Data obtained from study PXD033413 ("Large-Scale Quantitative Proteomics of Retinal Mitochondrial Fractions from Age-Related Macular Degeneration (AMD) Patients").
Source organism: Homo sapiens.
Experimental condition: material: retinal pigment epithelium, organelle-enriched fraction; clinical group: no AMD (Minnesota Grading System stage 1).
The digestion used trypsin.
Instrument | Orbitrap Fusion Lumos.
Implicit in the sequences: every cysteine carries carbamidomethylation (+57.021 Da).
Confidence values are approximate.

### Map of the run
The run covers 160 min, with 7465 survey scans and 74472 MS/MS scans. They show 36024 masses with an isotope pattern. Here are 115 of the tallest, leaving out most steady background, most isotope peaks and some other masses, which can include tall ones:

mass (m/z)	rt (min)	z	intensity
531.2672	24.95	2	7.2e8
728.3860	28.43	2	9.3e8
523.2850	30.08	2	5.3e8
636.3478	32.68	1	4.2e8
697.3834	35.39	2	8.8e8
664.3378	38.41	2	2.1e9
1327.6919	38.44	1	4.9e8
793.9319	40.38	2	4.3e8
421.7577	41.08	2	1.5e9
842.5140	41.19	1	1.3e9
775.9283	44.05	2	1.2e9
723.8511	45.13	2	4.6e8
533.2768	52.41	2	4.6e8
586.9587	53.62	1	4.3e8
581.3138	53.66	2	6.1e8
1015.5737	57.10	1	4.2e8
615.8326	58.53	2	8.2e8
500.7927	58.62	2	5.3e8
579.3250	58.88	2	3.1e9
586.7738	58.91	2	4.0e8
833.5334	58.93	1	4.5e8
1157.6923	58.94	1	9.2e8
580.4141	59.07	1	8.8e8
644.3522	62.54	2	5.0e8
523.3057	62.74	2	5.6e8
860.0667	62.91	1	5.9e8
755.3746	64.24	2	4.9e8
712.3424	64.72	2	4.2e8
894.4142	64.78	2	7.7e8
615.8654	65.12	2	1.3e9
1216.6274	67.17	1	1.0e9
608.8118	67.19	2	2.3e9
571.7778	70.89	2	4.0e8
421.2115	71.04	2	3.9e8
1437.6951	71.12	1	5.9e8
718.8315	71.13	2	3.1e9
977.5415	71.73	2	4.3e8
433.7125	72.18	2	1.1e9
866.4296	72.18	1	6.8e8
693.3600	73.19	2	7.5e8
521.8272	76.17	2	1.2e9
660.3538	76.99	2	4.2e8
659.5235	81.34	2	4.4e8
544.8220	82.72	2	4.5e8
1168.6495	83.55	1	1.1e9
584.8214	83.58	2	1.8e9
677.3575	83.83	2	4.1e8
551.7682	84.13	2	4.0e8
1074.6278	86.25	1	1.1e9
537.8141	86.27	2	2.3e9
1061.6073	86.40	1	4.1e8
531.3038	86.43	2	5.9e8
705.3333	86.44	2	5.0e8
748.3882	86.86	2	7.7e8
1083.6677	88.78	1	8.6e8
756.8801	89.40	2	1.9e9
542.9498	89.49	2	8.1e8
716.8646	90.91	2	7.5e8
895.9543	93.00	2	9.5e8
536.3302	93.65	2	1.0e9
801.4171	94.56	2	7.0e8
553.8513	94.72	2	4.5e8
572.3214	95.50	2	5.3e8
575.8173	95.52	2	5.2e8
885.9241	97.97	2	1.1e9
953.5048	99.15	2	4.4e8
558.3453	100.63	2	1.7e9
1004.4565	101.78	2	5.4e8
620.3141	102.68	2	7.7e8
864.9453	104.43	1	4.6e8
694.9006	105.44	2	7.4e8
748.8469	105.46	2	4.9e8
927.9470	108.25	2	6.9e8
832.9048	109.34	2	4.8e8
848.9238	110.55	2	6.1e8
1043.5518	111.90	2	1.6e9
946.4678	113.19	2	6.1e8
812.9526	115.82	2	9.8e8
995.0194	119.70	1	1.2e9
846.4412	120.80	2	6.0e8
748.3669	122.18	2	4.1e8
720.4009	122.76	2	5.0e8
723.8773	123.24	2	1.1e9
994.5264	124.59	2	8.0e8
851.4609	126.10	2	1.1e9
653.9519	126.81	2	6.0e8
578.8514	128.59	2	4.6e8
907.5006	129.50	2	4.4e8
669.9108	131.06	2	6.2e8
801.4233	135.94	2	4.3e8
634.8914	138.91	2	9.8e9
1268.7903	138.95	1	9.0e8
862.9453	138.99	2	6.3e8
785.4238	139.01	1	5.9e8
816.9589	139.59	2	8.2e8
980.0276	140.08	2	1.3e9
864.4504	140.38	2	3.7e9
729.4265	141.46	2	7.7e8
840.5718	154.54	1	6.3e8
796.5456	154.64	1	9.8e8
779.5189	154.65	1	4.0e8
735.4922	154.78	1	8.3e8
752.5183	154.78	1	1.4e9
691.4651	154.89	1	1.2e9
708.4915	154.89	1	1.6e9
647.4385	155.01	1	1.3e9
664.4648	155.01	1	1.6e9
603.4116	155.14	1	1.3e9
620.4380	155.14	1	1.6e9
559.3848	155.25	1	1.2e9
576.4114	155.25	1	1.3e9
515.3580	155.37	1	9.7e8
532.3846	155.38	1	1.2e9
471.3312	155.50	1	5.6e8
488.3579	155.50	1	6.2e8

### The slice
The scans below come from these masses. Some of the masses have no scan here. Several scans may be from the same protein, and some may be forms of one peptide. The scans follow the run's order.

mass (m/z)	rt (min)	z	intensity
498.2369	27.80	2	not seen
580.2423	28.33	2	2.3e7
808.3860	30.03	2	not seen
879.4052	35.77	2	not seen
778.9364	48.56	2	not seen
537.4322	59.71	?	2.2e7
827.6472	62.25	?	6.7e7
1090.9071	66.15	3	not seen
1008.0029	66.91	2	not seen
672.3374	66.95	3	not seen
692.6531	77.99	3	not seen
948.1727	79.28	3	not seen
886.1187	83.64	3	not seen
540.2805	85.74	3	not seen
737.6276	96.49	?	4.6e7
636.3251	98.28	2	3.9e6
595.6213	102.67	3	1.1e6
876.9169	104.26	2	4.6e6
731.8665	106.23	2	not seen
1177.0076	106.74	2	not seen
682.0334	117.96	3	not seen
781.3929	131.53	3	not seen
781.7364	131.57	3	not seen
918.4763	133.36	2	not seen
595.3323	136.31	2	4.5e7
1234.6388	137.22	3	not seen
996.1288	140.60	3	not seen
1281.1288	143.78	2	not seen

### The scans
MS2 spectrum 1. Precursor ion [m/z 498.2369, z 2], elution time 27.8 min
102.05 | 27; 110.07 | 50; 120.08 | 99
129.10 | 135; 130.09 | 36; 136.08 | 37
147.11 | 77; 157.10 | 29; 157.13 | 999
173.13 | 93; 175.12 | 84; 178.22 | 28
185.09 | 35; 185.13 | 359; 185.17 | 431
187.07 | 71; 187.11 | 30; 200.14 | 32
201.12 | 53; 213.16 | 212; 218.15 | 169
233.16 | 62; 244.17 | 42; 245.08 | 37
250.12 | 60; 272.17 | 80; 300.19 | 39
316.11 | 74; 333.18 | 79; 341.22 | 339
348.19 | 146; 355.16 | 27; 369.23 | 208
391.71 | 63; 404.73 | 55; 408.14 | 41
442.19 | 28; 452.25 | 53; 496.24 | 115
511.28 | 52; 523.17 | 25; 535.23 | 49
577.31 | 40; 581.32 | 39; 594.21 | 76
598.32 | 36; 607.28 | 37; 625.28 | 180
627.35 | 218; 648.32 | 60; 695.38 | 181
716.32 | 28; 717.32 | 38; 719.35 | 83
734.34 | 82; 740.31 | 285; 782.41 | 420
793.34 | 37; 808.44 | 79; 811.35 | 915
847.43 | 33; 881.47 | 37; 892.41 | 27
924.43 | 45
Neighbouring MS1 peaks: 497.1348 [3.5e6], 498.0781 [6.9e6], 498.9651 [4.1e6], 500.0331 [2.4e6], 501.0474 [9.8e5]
Peak labels: [(102.05, "imm E"), (129.10, "y1-H2O"), (130.09, "y1-NH3"), (136.08, "imm Y"), (147.11, "y1"), (157.13, "a2"), (185.13, "b2"), (187.07, "internal AD"), (200.14, "y2-H2O"), (201.12, "y2-NH3"), (218.15, "y2"), (245.08, "internal DE"), (316.11, "internal ADE"), (333.18, "y3"), (408.14, "internal DEY"), (496.24, "y4"), (523.17, "internal DEYD"), (607.28, "y5-H2O"), (625.28, "y5"), (740.31, "y6"), (793.34, "y7-H2O"), (811.35, "y7"), (924.43, "y8")]
Candidate sequences:
- ALADEYDAK 99%
Probably co-isolated: LVSPEQPPK (2+, m/z 497.78): b2 213.16, y2 244.17, b3 300.19, y3 341.22, y5 598.32, y6 695.38, y7 782.41, y8 881.47

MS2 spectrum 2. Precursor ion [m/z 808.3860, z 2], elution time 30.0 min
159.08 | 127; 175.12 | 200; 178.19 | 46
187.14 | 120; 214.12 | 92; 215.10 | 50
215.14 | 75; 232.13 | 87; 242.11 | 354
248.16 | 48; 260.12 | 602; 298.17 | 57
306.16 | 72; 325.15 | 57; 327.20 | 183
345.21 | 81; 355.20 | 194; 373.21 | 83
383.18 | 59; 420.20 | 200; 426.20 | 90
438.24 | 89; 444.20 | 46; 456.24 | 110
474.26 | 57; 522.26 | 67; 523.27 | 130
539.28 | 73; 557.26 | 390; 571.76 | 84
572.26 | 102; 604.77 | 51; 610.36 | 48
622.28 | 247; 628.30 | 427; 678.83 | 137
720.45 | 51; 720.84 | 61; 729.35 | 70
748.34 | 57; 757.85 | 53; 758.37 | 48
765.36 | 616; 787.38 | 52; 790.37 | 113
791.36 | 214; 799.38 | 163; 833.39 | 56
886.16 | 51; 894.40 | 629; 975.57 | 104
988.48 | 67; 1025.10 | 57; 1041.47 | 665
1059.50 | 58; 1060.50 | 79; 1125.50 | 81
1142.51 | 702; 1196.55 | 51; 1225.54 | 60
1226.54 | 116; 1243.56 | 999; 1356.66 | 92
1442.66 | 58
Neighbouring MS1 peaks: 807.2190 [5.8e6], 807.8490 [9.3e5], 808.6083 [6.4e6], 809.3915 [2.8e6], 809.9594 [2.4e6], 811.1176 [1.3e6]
Peak labels: [(159.08, "b2"), (175.12, "y1"), (187.14, "internal TI-CO"), (215.14, "internal TI"), (232.13, "a3"), (242.11, "b3-H2O"), (260.12, "b3"), (306.16, "y2"), (345.21, "a4"), (355.20, "b4-H2O"), (373.21, "b4"), (420.20, "y3"), (456.24, "b5-H2O"), (474.26, "b5"), (557.26, "y4"), (571.76, "y9++"), (572.26, "y9++ iso1"), (622.28, "y10++"), (628.30, "y5"), (678.83, "y11++"), (720.84, "y12-NH3++"), (729.35, "y12++"), (757.85, "y13++"), (765.36, "y6"), (799.38, "precursor-H2O++"), (894.40, "y7"), (1041.47, "y8"), (1059.50, "b10"), (1142.51, "y9"), (1225.54, "y10-H2O"), (1226.54, "y10-NH3"), (1243.56, "y10"), (1356.66, "y11")]
Candidate sequences:
- TGTITTFEHAHNMR 99%

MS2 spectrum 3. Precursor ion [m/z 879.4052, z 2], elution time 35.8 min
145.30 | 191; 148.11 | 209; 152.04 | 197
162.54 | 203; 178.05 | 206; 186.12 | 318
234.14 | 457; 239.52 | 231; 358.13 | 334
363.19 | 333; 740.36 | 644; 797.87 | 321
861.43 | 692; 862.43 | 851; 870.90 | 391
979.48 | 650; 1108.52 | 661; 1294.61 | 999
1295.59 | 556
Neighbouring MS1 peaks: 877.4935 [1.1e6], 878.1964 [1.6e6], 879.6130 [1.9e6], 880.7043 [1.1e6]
Peak labels: [(186.12, "internal GK"), (234.14, "y2"), (363.19, "y3"), (740.36, "y12++"), (797.87, "y13++"), (870.90, "precursor-NH3++"), (979.48, "y8"), (1108.52, "y9"), (1294.61, "y10")]
Candidate sequences:
- YDGKWEVEEMKESK 99%

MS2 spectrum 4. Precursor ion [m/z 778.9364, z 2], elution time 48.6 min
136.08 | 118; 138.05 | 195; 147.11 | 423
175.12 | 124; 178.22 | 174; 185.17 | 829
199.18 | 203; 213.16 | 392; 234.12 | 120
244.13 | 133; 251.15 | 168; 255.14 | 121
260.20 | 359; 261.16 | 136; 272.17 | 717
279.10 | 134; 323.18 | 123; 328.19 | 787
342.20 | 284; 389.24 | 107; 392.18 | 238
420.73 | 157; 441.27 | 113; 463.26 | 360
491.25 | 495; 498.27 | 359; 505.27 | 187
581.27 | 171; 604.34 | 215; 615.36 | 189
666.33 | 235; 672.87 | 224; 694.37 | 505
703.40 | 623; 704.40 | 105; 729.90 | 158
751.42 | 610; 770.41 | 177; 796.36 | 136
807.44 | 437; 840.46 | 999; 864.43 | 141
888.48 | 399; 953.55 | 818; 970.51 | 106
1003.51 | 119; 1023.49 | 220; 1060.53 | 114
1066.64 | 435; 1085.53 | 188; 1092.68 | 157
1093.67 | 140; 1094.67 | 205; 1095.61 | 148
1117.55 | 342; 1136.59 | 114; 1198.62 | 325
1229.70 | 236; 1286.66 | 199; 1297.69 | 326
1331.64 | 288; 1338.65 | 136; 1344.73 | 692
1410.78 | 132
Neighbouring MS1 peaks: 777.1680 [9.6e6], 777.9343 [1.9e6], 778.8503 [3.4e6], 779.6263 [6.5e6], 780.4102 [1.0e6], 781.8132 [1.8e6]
Peak labels: nothing assigned
Candidate sequences: no confident match

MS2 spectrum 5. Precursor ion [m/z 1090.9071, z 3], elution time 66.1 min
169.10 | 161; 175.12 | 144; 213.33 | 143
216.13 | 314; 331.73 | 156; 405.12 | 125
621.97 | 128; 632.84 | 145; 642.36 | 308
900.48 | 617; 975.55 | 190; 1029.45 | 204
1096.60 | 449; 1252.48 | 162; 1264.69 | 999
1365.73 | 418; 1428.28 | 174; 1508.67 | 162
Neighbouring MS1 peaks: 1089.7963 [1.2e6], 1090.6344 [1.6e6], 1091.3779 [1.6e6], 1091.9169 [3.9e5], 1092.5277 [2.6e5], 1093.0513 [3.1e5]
Peak labels: [(169.10, "internal PA"), (216.13, "internal SK"), (632.84, "y12++"), (900.48, "y8"), (1029.45, "b9"), (1096.60, "y10"), (1264.69, "y12"), (1365.73, "y13"), (1428.28, "y27++")]
Candidate sequences:
- AESKPEEEEPAKLPAVTVTPAPVPDIKGDQK 60%
- other 40%

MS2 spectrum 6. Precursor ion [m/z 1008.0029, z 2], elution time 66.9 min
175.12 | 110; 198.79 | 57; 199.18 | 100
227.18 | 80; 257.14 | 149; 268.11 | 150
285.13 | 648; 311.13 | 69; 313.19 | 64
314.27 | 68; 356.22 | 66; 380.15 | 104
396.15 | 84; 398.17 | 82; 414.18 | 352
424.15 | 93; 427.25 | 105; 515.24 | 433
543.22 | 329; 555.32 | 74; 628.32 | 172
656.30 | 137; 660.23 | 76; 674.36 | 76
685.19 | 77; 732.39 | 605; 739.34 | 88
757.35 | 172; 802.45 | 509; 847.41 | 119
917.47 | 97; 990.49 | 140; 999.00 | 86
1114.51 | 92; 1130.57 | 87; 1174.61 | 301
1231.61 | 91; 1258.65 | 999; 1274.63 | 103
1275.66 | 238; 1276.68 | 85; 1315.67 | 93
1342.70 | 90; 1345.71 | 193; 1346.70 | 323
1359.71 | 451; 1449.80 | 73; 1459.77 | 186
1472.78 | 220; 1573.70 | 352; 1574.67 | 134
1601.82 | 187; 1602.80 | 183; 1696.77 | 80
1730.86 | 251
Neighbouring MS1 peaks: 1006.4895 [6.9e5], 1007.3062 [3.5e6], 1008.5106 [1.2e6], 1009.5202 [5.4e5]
Peak labels: [(257.14, "a2"), (285.13, "b2"), (396.15, "internal HEE"), (414.18, "b3"), (543.22, "b4"), (656.30, "b5"), (739.34, "b6-H2O"), (757.35, "b6"), (802.45, "y7"), (917.47, "y8"), (999.00, "precursor-H2O++"), (1258.65, "y11"), (1359.71, "y12"), (1472.78, "y13"), (1601.82, "y14"), (1730.86, "y15")]
Candidate sequences:
- FHEEITPMLDGITNNRK 90%
Probably co-isolated: LLEAQIATGGVIDPVHSHR (2+, m/z 1007.05): y1 175.12, b2 227.18, b3 356.22, b4 427.25, b5 555.32, y6 732.39

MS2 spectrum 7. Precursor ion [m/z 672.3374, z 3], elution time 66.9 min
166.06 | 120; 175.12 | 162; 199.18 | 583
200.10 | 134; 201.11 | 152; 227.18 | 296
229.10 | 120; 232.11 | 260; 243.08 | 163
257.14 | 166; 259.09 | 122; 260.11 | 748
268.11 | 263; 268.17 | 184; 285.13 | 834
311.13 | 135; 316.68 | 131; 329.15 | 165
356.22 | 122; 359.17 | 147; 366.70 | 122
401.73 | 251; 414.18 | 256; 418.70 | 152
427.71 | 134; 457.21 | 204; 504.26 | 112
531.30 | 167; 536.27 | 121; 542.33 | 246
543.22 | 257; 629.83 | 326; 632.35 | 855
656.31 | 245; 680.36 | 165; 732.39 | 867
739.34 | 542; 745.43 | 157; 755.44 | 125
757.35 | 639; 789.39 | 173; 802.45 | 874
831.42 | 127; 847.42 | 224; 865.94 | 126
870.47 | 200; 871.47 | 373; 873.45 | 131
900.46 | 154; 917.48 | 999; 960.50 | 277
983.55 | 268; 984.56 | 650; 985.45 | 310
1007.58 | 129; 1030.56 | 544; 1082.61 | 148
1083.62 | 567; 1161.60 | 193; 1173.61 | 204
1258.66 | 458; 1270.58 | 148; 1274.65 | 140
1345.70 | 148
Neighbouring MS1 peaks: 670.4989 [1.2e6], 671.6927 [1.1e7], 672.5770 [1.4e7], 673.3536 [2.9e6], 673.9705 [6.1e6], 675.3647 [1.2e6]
The same neutral mass as scan 6, at another charge and at about the same time. Shared peaks include scan 6's b2, b3, b4, b5, b6, y7, y8 and y11.
Peak labels: [(201.11, "internal PM-CO"), (229.10, "internal PM"), (257.14, "a2"), (259.09, "internal EE"), (285.13, "b2"), (316.68, "y5++"), (401.73, "y7++"), (414.18, "b3"), (418.70, "b7-H2O++"), (427.71, "b7++"), (457.21, "internal PMLD"), (531.30, "y4"), (543.22, "b4"), (629.83, "y11++"), (632.35, "y5"), (656.31, "b5"), (680.36, "y12++"), (739.34, "b6-H2O"), (745.43, "y6"), (757.35, "b6"), (802.45, "y7"), (865.94, "y15++"), (900.46, "y8-NH3"), (917.48, "y8"), (985.45, "b8"), (1030.56, "y9"), (1161.60, "y10"), (1258.66, "y11"), (1270.58, "b11")]
Candidate sequences:
- FHEEITPMLDGITNNRK 99%

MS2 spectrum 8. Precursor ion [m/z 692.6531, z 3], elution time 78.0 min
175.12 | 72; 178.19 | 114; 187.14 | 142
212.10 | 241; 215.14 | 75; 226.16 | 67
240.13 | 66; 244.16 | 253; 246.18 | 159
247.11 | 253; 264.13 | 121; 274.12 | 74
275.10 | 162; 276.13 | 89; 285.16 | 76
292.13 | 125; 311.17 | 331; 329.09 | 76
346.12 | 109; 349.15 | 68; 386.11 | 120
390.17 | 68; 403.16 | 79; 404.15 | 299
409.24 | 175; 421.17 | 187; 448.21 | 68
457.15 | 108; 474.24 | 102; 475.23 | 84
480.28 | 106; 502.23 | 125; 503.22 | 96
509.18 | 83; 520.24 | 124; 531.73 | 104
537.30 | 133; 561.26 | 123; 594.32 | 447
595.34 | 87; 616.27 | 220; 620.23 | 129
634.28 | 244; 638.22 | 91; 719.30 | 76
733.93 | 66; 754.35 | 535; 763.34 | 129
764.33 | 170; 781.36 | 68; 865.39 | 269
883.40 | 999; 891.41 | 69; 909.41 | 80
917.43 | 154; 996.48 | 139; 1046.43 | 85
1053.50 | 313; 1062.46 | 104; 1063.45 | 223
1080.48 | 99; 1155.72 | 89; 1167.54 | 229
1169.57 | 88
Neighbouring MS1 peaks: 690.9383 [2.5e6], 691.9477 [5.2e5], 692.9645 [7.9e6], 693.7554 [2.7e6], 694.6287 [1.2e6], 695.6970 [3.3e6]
Peak labels: [(246.18, "y2"), (264.13, "a2"), (274.12, "b2-H2O"), (275.10, "b2-NH3"), (276.13, "internal FQ"), (285.16, "internal NGI"), (292.13, "b2"), (346.12, "internal CGGA"), (349.15, "internal GGAY"), (403.16, "b3-H2O"), (404.15, "b3-NH3"), (409.24, "y3"), (421.17, "b3"), (480.28, "y4"), (502.23, "b4-H2O"), (503.22, "b4-NH3"), (520.24, "b4"), (537.30, "y5"), (594.32, "y6"), (616.27, "b5-H2O"), (634.28, "b5"), (754.35, "y7"), (763.34, "b6-H2O"), (764.33, "b6-NH3"), (865.39, "y8-H2O"), (883.40, "y8"), (891.41, "b7-H2O"), (909.41, "b7"), (996.48, "y9"), (1053.50, "y10"), (1062.46, "b9-H2O"), (1063.45, "b9-NH3"), (1080.48, "b9"), (1167.54, "y11")]
Candidate sequences:
- QYEVNFQNGIECGGAYVK 99%

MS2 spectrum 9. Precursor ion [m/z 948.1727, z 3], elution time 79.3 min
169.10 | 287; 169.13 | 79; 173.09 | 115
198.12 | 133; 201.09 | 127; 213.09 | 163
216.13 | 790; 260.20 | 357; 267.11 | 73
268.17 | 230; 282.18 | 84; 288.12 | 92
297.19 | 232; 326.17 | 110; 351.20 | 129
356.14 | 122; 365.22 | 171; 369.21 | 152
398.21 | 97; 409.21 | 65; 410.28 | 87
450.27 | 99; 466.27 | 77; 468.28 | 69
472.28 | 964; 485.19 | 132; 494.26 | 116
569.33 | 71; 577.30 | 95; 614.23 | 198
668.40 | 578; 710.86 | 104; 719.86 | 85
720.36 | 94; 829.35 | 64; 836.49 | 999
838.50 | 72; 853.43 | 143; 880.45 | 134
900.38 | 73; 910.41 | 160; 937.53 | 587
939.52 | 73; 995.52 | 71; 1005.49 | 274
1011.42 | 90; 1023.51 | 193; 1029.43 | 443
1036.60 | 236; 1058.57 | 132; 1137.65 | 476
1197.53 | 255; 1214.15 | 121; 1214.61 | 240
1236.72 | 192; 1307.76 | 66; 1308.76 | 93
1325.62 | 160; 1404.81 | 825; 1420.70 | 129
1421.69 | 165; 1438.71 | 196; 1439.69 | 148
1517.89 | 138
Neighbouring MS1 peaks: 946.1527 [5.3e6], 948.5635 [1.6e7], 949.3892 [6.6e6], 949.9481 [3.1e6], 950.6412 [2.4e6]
Peak labels: [(169.10, "internal PA"), (173.09, "a2"), (198.12, "internal SK-H2O"), (201.09, "b2"), (213.09, "internal PD"), (216.13, "internal SK"), (260.20, "y2"), (268.17, "internal PAV"), (282.18, "internal LPA"), (288.12, "b3"), (297.19, "internal PAK"), (326.17, "internal PDI"), (356.14, "internal PEE"), (365.22, "internal PAPV"), (369.21, "internal PAVT"), (398.21, "b4-H2O"), (409.21, "internal PVPD"), (410.28, "internal PAKL"), (468.28, "internal PAVTV"), (472.28, "y4"), (485.19, "internal PEEE"), (569.33, "y11++"), (577.30, "internal PAPVPD"), (614.23, "internal PEEEE"), (668.40, "y6"), (710.86, "b13-H2O++"), (719.86, "b13++"), (720.36, "b13++ iso1"), (836.49, "y8"), (853.43, "b16++"), (900.38, "b8"), (937.53, "y9"), (1011.42, "b9-H2O"), (1029.43, "b9"), (1036.60, "y10"), (1137.65, "y11"), (1197.53, "b11"), (1214.15, "y23++"), (1236.72, "y12"), (1307.76, "y13"), (1308.76, "y13 iso1"), (1325.62, "b12"), (1404.81, "y14"), (1420.70, "b13-H2O"), (1421.69, "b13-H2O iso1"), (1438.71, "b13"), (1517.89, "y15")]
Candidate sequences:
- AESKPEEEEPAKLPAVTVTPAPVPDIK 99%

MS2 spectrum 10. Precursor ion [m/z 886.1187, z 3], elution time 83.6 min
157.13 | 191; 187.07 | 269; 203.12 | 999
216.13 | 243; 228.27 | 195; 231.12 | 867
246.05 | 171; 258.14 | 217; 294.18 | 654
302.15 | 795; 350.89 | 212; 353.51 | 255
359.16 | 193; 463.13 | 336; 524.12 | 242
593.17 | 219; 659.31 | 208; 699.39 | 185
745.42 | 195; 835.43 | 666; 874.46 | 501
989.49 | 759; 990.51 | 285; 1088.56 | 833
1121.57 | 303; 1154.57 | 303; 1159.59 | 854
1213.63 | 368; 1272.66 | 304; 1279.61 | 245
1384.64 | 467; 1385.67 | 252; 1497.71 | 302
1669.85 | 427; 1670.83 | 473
Peak labels: [(203.12, "a2"), (216.13, "internal SK"), (231.12, "b2"), (302.15, "b3"), (659.31, "b6"), (745.42, "y6"), (835.43, "y16++"), (874.46, "y7"), (989.49, "y8"), (990.51, "y19-H2O++"), (1088.56, "y9"), (1121.57, "y21++"), (1159.59, "y10"), (1213.63, "y23++"), (1272.66, "y11"), (1669.85, "y16")]
Candidate sequences:
- VMALEDLSKPGDGAIAVDELQDNKK 90%

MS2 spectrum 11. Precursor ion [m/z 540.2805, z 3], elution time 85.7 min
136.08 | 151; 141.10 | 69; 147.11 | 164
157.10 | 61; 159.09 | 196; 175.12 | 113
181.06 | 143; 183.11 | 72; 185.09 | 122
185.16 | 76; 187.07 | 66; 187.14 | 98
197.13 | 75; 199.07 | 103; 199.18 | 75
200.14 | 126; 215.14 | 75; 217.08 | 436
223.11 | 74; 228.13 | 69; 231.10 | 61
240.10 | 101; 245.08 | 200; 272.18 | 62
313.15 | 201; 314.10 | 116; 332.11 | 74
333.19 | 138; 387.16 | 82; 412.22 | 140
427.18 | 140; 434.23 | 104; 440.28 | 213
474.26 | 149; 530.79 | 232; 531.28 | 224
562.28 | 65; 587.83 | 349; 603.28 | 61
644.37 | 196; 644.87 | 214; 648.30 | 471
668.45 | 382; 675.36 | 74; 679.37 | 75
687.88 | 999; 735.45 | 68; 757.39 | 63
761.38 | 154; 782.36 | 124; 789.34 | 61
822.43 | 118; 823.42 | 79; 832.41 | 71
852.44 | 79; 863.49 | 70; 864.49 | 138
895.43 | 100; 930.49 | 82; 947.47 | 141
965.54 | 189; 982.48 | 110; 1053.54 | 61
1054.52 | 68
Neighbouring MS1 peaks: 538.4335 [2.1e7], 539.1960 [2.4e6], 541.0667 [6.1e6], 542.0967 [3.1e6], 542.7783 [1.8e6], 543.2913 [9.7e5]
Peak labels: [(175.12, "y1"), (217.08, "a2"), (245.08, "b2"), (314.10, "b3-H2O"), (332.11, "b3"), (427.18, "b4-H2O"), (474.26, "y7++"), (587.83, "y9++"), (644.37, "y10++"), (644.87, "y10++ iso1"), (679.37, "y11-NH3++"), (687.88, "y11++"), (930.49, "y7-NH3")]
Candidate sequences:
- DESLNIFQNLNRR 90%

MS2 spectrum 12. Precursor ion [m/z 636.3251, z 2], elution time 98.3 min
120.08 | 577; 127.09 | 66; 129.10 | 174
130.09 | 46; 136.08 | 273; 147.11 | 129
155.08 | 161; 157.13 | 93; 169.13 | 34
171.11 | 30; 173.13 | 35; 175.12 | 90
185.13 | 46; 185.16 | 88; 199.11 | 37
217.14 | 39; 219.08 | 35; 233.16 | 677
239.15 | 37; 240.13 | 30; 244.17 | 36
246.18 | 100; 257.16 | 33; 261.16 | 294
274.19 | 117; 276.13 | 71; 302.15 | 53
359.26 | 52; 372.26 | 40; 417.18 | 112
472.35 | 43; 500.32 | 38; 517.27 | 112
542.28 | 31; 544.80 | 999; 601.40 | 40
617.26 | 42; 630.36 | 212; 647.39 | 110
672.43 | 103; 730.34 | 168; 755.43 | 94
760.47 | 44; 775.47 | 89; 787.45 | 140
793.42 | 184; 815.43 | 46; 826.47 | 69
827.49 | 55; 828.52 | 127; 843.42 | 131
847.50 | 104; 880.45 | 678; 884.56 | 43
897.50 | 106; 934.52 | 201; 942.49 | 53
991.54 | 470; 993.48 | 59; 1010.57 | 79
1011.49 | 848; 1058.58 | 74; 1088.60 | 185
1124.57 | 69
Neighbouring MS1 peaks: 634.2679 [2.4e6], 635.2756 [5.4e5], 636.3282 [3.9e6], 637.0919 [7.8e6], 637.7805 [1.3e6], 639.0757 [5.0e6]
Peak labels: [(120.08, "imm F"), (136.08, "imm Y"), (175.12, "y1"), (219.08, "internal MS"), (233.16, "a2"), (257.16, "y2-NH3"), (261.16, "b2"), (274.19, "y2"), (517.27, "y4"), (630.36, "y5"), (793.42, "y6"), (880.45, "y7"), (993.48, "y8-H2O"), (1011.49, "y8"), (1124.57, "y9")]
Candidate sequences:
- FLMSYLNEVR 99%
Probably co-isolated: KVDIIADAAYSIFQKPK (3+, m/z 636.36): y1 147.11, y2 244.17, y3 372.26, y4 500.32, y5 647.39, b7 755.43, y6 760.47, b8 826.47, y7 847.50, b9 897.50, y8 1010.57

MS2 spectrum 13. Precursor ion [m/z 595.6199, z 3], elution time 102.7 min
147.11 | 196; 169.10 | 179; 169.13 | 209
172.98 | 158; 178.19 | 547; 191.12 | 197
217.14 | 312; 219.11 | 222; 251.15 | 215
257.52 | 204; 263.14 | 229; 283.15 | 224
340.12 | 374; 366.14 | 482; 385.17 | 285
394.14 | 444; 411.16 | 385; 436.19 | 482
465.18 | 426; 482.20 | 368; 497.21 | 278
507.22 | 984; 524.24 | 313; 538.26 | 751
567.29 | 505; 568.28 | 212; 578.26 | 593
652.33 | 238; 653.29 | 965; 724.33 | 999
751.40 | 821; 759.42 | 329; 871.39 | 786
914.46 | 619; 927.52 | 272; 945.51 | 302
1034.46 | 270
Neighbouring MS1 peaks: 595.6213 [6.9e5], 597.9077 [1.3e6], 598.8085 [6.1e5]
Peak labels: nothing assigned
Candidate sequences: no reliable match

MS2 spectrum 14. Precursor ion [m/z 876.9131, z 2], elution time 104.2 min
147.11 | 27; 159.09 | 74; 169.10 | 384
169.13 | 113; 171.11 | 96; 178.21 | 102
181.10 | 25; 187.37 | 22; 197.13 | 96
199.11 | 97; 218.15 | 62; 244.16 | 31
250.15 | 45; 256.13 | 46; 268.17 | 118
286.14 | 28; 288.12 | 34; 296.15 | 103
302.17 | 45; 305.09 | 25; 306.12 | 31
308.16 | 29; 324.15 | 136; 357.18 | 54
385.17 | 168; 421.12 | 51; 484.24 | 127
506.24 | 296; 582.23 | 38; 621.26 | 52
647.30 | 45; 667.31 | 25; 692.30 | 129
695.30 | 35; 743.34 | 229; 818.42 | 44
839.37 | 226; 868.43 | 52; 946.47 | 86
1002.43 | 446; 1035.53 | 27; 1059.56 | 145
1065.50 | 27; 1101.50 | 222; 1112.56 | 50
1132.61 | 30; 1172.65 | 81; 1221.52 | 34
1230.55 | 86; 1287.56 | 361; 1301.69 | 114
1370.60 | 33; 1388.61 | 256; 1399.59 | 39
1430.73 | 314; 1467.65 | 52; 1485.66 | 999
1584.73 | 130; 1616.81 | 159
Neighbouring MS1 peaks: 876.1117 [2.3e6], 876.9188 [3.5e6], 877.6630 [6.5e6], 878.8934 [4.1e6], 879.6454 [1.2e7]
Peak labels: [(169.10, "b2"), (169.13, "internal PV-CO"), (171.11, "internal PT-CO"), (181.10, "internal PT-H2O"), (197.13, "internal PV"), (199.11, "internal PT"), (250.15, "b3-H2O"), (256.13, "internal PTG"), (268.17, "b3"), (286.14, "internal GEV"), (288.12, "internal TGE"), (385.17, "internal PTGE"), (484.24, "internal PTGEV"), (506.24, "y4"), (621.26, "y5"), (647.30, "internal PTGEVY"), (692.30, "y6"), (743.34, "y13++"), (839.37, "y7"), (1002.43, "y8"), (1101.50, "y9"), (1230.55, "y10"), (1287.56, "y11"), (1370.60, "y12-H2O"), (1388.61, "y12"), (1467.65, "y13-H2O"), (1485.66, "y13"), (1584.73, "y14")]
Candidate sequences:
- APVPTGEVYFADSFD(-18.01)R 50%
- APVPTGEVYFADS(-18.01)FDR 35%
- other 15%

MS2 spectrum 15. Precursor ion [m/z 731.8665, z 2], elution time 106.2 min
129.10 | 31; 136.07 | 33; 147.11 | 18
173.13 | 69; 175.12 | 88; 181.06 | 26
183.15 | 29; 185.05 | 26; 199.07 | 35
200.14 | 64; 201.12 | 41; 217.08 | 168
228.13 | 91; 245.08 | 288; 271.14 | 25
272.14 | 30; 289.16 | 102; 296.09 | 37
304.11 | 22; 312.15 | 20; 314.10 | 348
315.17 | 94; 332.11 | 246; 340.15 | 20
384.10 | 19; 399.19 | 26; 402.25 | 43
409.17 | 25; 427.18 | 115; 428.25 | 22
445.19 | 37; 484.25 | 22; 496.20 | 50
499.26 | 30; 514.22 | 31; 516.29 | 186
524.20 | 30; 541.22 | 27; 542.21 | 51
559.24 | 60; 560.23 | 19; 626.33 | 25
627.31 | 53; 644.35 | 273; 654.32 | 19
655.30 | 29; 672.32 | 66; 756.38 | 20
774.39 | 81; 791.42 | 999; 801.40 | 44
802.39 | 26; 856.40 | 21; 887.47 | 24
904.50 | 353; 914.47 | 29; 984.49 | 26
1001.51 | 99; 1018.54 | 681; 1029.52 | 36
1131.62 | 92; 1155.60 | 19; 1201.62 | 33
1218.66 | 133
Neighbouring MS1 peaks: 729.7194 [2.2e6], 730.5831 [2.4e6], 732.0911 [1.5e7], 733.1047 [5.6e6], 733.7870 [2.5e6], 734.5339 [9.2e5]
Relative to scan 11, the neutral mass is about 156.10 Da lighter. The peaks in common include that scan's b2, b3 and y1.
Peak labels: [(173.13, "internal SL-CO"), (175.12, "y1"), (200.14, "internal LN-CO"), (201.12, "internal SL"), (217.08, "a2"), (228.13, "internal LN"), (245.08, "b2"), (272.14, "y2-NH3"), (289.16, "y2"), (304.11, "a3"), (314.10, "b3-H2O"), (315.17, "internal SLN"), (332.11, "b3"), (402.25, "y3"), (427.18, "b4-H2O"), (428.25, "internal SLNI"), (445.19, "b4"), (499.26, "y4-NH3"), (516.29, "y4"), (541.22, "b5-H2O"), (542.21, "b5-NH3"), (559.24, "b5"), (644.35, "y5"), (672.32, "b6"), (774.39, "y6-NH3"), (791.42, "y6"), (887.47, "y7-NH3"), (904.50, "y7"), (1001.51, "y8-NH3"), (1018.54, "y8"), (1131.62, "y9"), (1218.66, "y10")]
Candidate sequences:
- DESLNIFQNLNR 99%

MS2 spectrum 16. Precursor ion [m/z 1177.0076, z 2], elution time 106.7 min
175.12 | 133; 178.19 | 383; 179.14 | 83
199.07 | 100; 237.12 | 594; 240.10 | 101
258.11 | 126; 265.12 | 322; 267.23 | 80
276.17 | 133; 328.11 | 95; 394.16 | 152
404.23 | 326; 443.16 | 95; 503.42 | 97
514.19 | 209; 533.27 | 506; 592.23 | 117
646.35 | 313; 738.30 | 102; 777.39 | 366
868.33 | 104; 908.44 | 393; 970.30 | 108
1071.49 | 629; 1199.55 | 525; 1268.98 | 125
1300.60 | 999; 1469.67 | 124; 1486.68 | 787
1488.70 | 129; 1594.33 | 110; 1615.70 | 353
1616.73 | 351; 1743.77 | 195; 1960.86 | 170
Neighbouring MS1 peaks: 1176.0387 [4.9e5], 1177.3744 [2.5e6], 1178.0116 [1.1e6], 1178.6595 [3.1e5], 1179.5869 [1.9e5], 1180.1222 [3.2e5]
Peak labels: [(175.12, "y1"), (237.12, "a2"), (240.10, "internal EQ-H2O"), (258.11, "internal EQ"), (265.12, "b2"), (276.17, "y2"), (394.16, "b3"), (404.23, "y3"), (533.27, "y4"), (592.23, "b5-H2O"), (646.35, "y5"), (738.30, "b6"), (777.39, "y6"), (908.44, "y7"), (1071.49, "y8"), (1199.55, "y9"), (1300.60, "y10"), (1469.67, "y11-NH3"), (1486.68, "y11"), (1615.70, "y12"), (1743.77, "y13")]
Candidate sequences:
- TYESEQEWTQYMMLEQTR 99%

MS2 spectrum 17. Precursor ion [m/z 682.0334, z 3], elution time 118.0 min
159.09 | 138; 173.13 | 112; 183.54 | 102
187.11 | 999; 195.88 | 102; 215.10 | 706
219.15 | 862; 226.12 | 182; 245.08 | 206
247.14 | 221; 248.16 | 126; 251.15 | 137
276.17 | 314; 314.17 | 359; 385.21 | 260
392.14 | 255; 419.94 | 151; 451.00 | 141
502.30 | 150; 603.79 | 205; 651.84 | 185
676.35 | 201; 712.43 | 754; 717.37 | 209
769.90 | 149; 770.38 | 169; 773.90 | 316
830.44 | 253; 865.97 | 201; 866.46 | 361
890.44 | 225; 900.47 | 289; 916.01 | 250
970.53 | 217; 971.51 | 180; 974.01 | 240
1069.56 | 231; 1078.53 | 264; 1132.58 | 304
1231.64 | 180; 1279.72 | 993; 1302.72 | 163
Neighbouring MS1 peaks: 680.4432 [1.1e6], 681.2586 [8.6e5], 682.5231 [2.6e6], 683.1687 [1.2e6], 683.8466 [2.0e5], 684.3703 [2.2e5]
Peak labels: [(187.11, "a2"), (215.10, "b2"), (248.16, "y2"), (314.17, "b3"), (385.21, "b4"), (651.84, "y12++"), (676.35, "y6"), (717.37, "y13++"), (773.90, "y14++"), (830.44, "y15++"), (865.97, "y16++"), (890.44, "y8"), (1132.58, "y10"), (1231.64, "y11")]
Candidate sequences:
- DVVAIIMAVNKVDGSHFTK 99%

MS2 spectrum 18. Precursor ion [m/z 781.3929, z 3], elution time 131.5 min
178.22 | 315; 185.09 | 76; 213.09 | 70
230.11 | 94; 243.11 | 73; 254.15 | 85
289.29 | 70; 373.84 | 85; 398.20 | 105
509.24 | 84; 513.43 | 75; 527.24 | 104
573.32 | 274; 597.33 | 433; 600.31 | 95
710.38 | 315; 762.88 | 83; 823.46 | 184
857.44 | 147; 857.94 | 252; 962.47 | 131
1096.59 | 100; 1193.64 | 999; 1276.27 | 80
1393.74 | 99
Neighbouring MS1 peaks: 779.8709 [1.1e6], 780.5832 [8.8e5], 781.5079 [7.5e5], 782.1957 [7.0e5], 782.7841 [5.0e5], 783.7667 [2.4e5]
Peak labels: [(185.09, "internal PS"), (230.11, "internal TQ"), (509.24, "b5-H2O"), (527.24, "b5"), (573.32, "y5"), (597.33, "y11++"), (710.38, "y6"), (823.46, "y7"), (1096.59, "y10"), (1193.64, "y11")]
Candidate sequences:
- (-17.03)-QNSLTQFM(+15.99)SIPSSVIHPAMVR 90%

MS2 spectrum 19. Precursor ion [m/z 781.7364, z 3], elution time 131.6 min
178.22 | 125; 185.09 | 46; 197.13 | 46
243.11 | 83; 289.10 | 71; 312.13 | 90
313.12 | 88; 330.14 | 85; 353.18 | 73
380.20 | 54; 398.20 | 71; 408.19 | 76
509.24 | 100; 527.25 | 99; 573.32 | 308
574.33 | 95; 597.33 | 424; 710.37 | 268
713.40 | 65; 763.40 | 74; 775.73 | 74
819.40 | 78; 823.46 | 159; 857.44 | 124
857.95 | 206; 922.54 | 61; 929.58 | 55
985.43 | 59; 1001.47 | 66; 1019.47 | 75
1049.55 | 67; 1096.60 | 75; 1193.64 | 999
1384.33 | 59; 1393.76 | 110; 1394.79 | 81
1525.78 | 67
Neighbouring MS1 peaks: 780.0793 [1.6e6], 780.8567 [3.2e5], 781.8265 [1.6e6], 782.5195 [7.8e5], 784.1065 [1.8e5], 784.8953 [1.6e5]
Compared with scan 18, the neutral mass is about 1.03 Da heavier. Recurring here: that scan's y5, y6, y7, y10, y11 and y11++.
Peak labels: [(185.09, "internal PS"), (243.11, "b2"), (312.13, "b3-H2O"), (313.12, "b3-NH3"), (330.14, "b3"), (527.25, "b5-NH3"), (573.32, "y5"), (597.33, "y11++"), (710.37, "y6"), (775.73, "precursor-H2O+++"), (819.40, "b7"), (823.46, "y7"), (922.54, "y8"), (1019.47, "b9-H2O"), (1096.60, "y10"), (1193.64, "y11"), (1393.76, "y13")]
Candidate sequences:
- QNSLTQFMSIPSSVIHPAMVR 99%

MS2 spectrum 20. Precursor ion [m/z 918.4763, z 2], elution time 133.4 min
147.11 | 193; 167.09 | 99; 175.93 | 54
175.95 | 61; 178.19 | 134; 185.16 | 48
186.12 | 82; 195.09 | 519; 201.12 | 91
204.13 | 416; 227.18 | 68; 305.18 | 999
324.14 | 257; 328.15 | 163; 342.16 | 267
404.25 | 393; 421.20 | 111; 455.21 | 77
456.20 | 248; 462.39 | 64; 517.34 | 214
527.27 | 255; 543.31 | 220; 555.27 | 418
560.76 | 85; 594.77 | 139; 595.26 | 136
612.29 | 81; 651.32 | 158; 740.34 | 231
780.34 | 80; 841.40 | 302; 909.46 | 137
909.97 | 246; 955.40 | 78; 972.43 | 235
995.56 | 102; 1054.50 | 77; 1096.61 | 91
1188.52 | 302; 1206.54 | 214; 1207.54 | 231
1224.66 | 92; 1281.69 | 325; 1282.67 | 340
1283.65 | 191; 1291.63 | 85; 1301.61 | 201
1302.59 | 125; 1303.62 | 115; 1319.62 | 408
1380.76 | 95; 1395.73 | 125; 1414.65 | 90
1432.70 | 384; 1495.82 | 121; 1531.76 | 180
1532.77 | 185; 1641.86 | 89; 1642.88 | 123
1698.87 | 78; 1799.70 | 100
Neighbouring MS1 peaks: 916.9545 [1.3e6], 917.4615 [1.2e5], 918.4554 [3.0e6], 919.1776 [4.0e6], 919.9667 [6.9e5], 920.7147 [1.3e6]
Peak labels: [(147.11, "y1"), (167.09, "a2"), (186.12, "y2-H2O"), (195.09, "b2"), (201.12, "internal SL"), (204.13, "y2"), (227.18, "internal LL"), (305.18, "y3"), (324.14, "b3-H2O"), (342.16, "b3"), (404.25, "y4"), (421.20, "b8++"), (456.20, "b4"), (517.34, "y5"), (527.27, "a5"), (555.27, "b5"), (594.77, "b11-H2O++"), (595.26, "b6-NH3"), (612.29, "b6"), (740.34, "b7"), (841.40, "b8"), (909.97, "precursor-NH3++"), (955.40, "b9-NH3"), (972.43, "b9"), (995.56, "y9"), (1096.61, "y10"), (1188.52, "b11-H2O"), (1206.54, "b11"), (1207.54, "b11 iso1"), (1224.66, "y11"), (1281.69, "y12"), (1291.63, "a12"), (1301.61, "b12-H2O"), (1302.59, "b12-NH3"), (1319.62, "b12"), (1380.76, "y13"), (1432.70, "b13"), (1641.86, "y15")]
Candidate sequences:
- HGFNVGQTMFSLLVTGK 99%

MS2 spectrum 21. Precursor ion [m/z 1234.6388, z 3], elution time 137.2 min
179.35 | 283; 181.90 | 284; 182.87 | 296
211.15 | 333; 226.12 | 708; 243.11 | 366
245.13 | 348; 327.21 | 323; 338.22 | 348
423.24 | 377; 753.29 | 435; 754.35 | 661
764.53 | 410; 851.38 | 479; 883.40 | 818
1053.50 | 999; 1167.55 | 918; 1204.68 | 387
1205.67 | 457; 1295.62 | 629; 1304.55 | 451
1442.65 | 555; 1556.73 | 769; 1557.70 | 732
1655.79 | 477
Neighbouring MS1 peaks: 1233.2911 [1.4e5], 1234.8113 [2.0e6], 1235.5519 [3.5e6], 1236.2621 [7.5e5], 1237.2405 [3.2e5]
Against scan 8, the neutral mass is about 1625.96 Da heavier. Recurring here: that scan's y7, y8, y10 and y11.
Peak labels: [(211.15, "internal PL"), (243.11, "internal QN"), (245.13, "internal PF"), (338.22, "b3-H2O"), (754.35, "y7"), (883.40, "y8"), (1053.50, "y10"), (1167.55, "y11"), (1204.68, "b10"), (1295.62, "y12"), (1442.65, "y13"), (1556.73, "y14"), (1655.79, "y15")]
Candidate sequences:
- LNKPFLFDTKPLIVQYEVNFQNGIECGGAYVK 90%

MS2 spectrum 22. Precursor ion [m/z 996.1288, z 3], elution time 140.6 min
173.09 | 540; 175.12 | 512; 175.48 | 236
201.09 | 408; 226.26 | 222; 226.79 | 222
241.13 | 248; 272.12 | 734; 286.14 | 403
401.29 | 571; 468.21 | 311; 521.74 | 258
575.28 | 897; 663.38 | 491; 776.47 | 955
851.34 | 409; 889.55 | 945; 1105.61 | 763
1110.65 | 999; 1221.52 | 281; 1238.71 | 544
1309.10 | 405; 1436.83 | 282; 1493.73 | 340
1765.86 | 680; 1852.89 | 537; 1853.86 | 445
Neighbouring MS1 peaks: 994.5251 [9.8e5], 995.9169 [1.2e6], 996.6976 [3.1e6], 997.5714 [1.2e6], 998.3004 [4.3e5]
Peak labels: [(173.09, "a2"), (175.12, "y1"), (201.09, "b2"), (272.12, "b3"), (286.14, "internal AVD"), (401.29, "y3"), (468.21, "b5-H2O"), (663.38, "y5"), (776.47, "y6"), (889.55, "y7"), (1105.61, "y9"), (1221.52, "b11"), (1765.86, "y15"), (1852.89, "y16")]
Candidate sequences:
- EAAVDFSNYHSPSSMEESEIIFDLLR 90%

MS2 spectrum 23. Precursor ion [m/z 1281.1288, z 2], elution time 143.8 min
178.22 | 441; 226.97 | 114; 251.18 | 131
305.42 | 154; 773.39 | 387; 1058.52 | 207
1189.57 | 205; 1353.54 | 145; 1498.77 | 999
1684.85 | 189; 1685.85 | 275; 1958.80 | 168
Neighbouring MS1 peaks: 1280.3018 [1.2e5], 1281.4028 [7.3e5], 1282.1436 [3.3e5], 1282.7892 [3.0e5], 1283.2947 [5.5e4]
Peak labels: [(773.39, "y7"), (1058.52, "y10"), (1189.57, "y11"), (1498.77, "y14"), (1684.85, "y15"), (1685.85, "y15 iso1")]
Candidate sequences:
- (-17.03)-QKEFFDVWPVLMGEVPPYSGPR 60%
- other 40%

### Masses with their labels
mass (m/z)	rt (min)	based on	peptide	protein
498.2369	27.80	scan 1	ALADEYDAK	PDE6A
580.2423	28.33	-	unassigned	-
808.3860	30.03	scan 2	TGTITTFEHAHNMR	EEF2
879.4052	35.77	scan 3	YDGKWEVEEMKESK	CANX
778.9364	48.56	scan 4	unassigned	-
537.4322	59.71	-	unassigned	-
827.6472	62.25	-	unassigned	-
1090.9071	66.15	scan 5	AESKPEEEEPAKLPAVTVTPAPVPDIKGDQK (uncertain)	SLC24A1, if the peptide is right
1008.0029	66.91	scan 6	FHEEITPMLDGITNNRK	PDE6A
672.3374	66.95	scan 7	FHEEITPMLDGITNNRK	PDE6A
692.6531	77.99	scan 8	QYEVNFQNGIECGGAYVK	CANX
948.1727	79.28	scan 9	AESKPEEEEPAKLPAVTVTPAPVPDIK	SLC24A1
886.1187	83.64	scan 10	VMALEDLSKPGDGAIAVDELQDNKK	SLC24A1
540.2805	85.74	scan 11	DESLNIFQNLNRR	PDE6A
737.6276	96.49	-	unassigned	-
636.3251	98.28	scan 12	FLMSYLNEVR	TGFBRAP1
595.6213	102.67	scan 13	unassigned	-
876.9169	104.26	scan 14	APVPTGEVYFADSFD(-18.01)R (site uncertain)	CANX
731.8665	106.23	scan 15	DESLNIFQNLNR	PDE6A
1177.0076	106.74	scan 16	TYESEQEWTQYMMLEQTR	PDE6A
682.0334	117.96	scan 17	DVVAIIMAVNKVDGSHFTK	PDE6A
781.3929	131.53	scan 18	(-17.03)-QNSLTQFM(+15.99)SIPSSVIHPAMVR	EIF2B4
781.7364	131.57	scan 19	QNSLTQFMSIPSSVIHPAMVR	EIF2B4
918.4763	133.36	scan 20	HGFNVGQTMFSLLVTGK	PDE6A
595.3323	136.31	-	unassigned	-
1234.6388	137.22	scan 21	LNKPFLFDTKPLIVQYEVNFQNGIECGGAYVK	CANX
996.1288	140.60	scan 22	EAAVDFSNYHSPSSMEESEIIFDLLR	PDE6A
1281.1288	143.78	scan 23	(-17.03)-QKEFFDVWPVLMGEVPPYSGPR (uncertain)	PDE6A, if the peptide is right

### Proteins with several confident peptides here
- Scans 1, 6, 7, 11, 15, 16, 17, 20 and 22: 8 peptides of Rod cGMP-specific 3',5'-cyclic phosphodiesterase subunit alpha (PDE6A, P16499). These scans cover residues 41-66, 187-205, 563-579, 641-653, 690-707, 791-807 and 811-819 of its 860 residues. Scan 23 may belong here too.
- Scans 3, 8, 14 and 21: 4 peptides of Calnexin (CANX, P27824). These scans cover residues 62-77, 100-113 and 135-166 of its 592 residues.
- Scans 9 and 10: 2 peptides of Sodium/potassium/calcium exchanger 1 (SLC24A1, O60721). These scans cover residues 622-646 and 708-734 of its 1099 residues. Scan 5 may belong here too.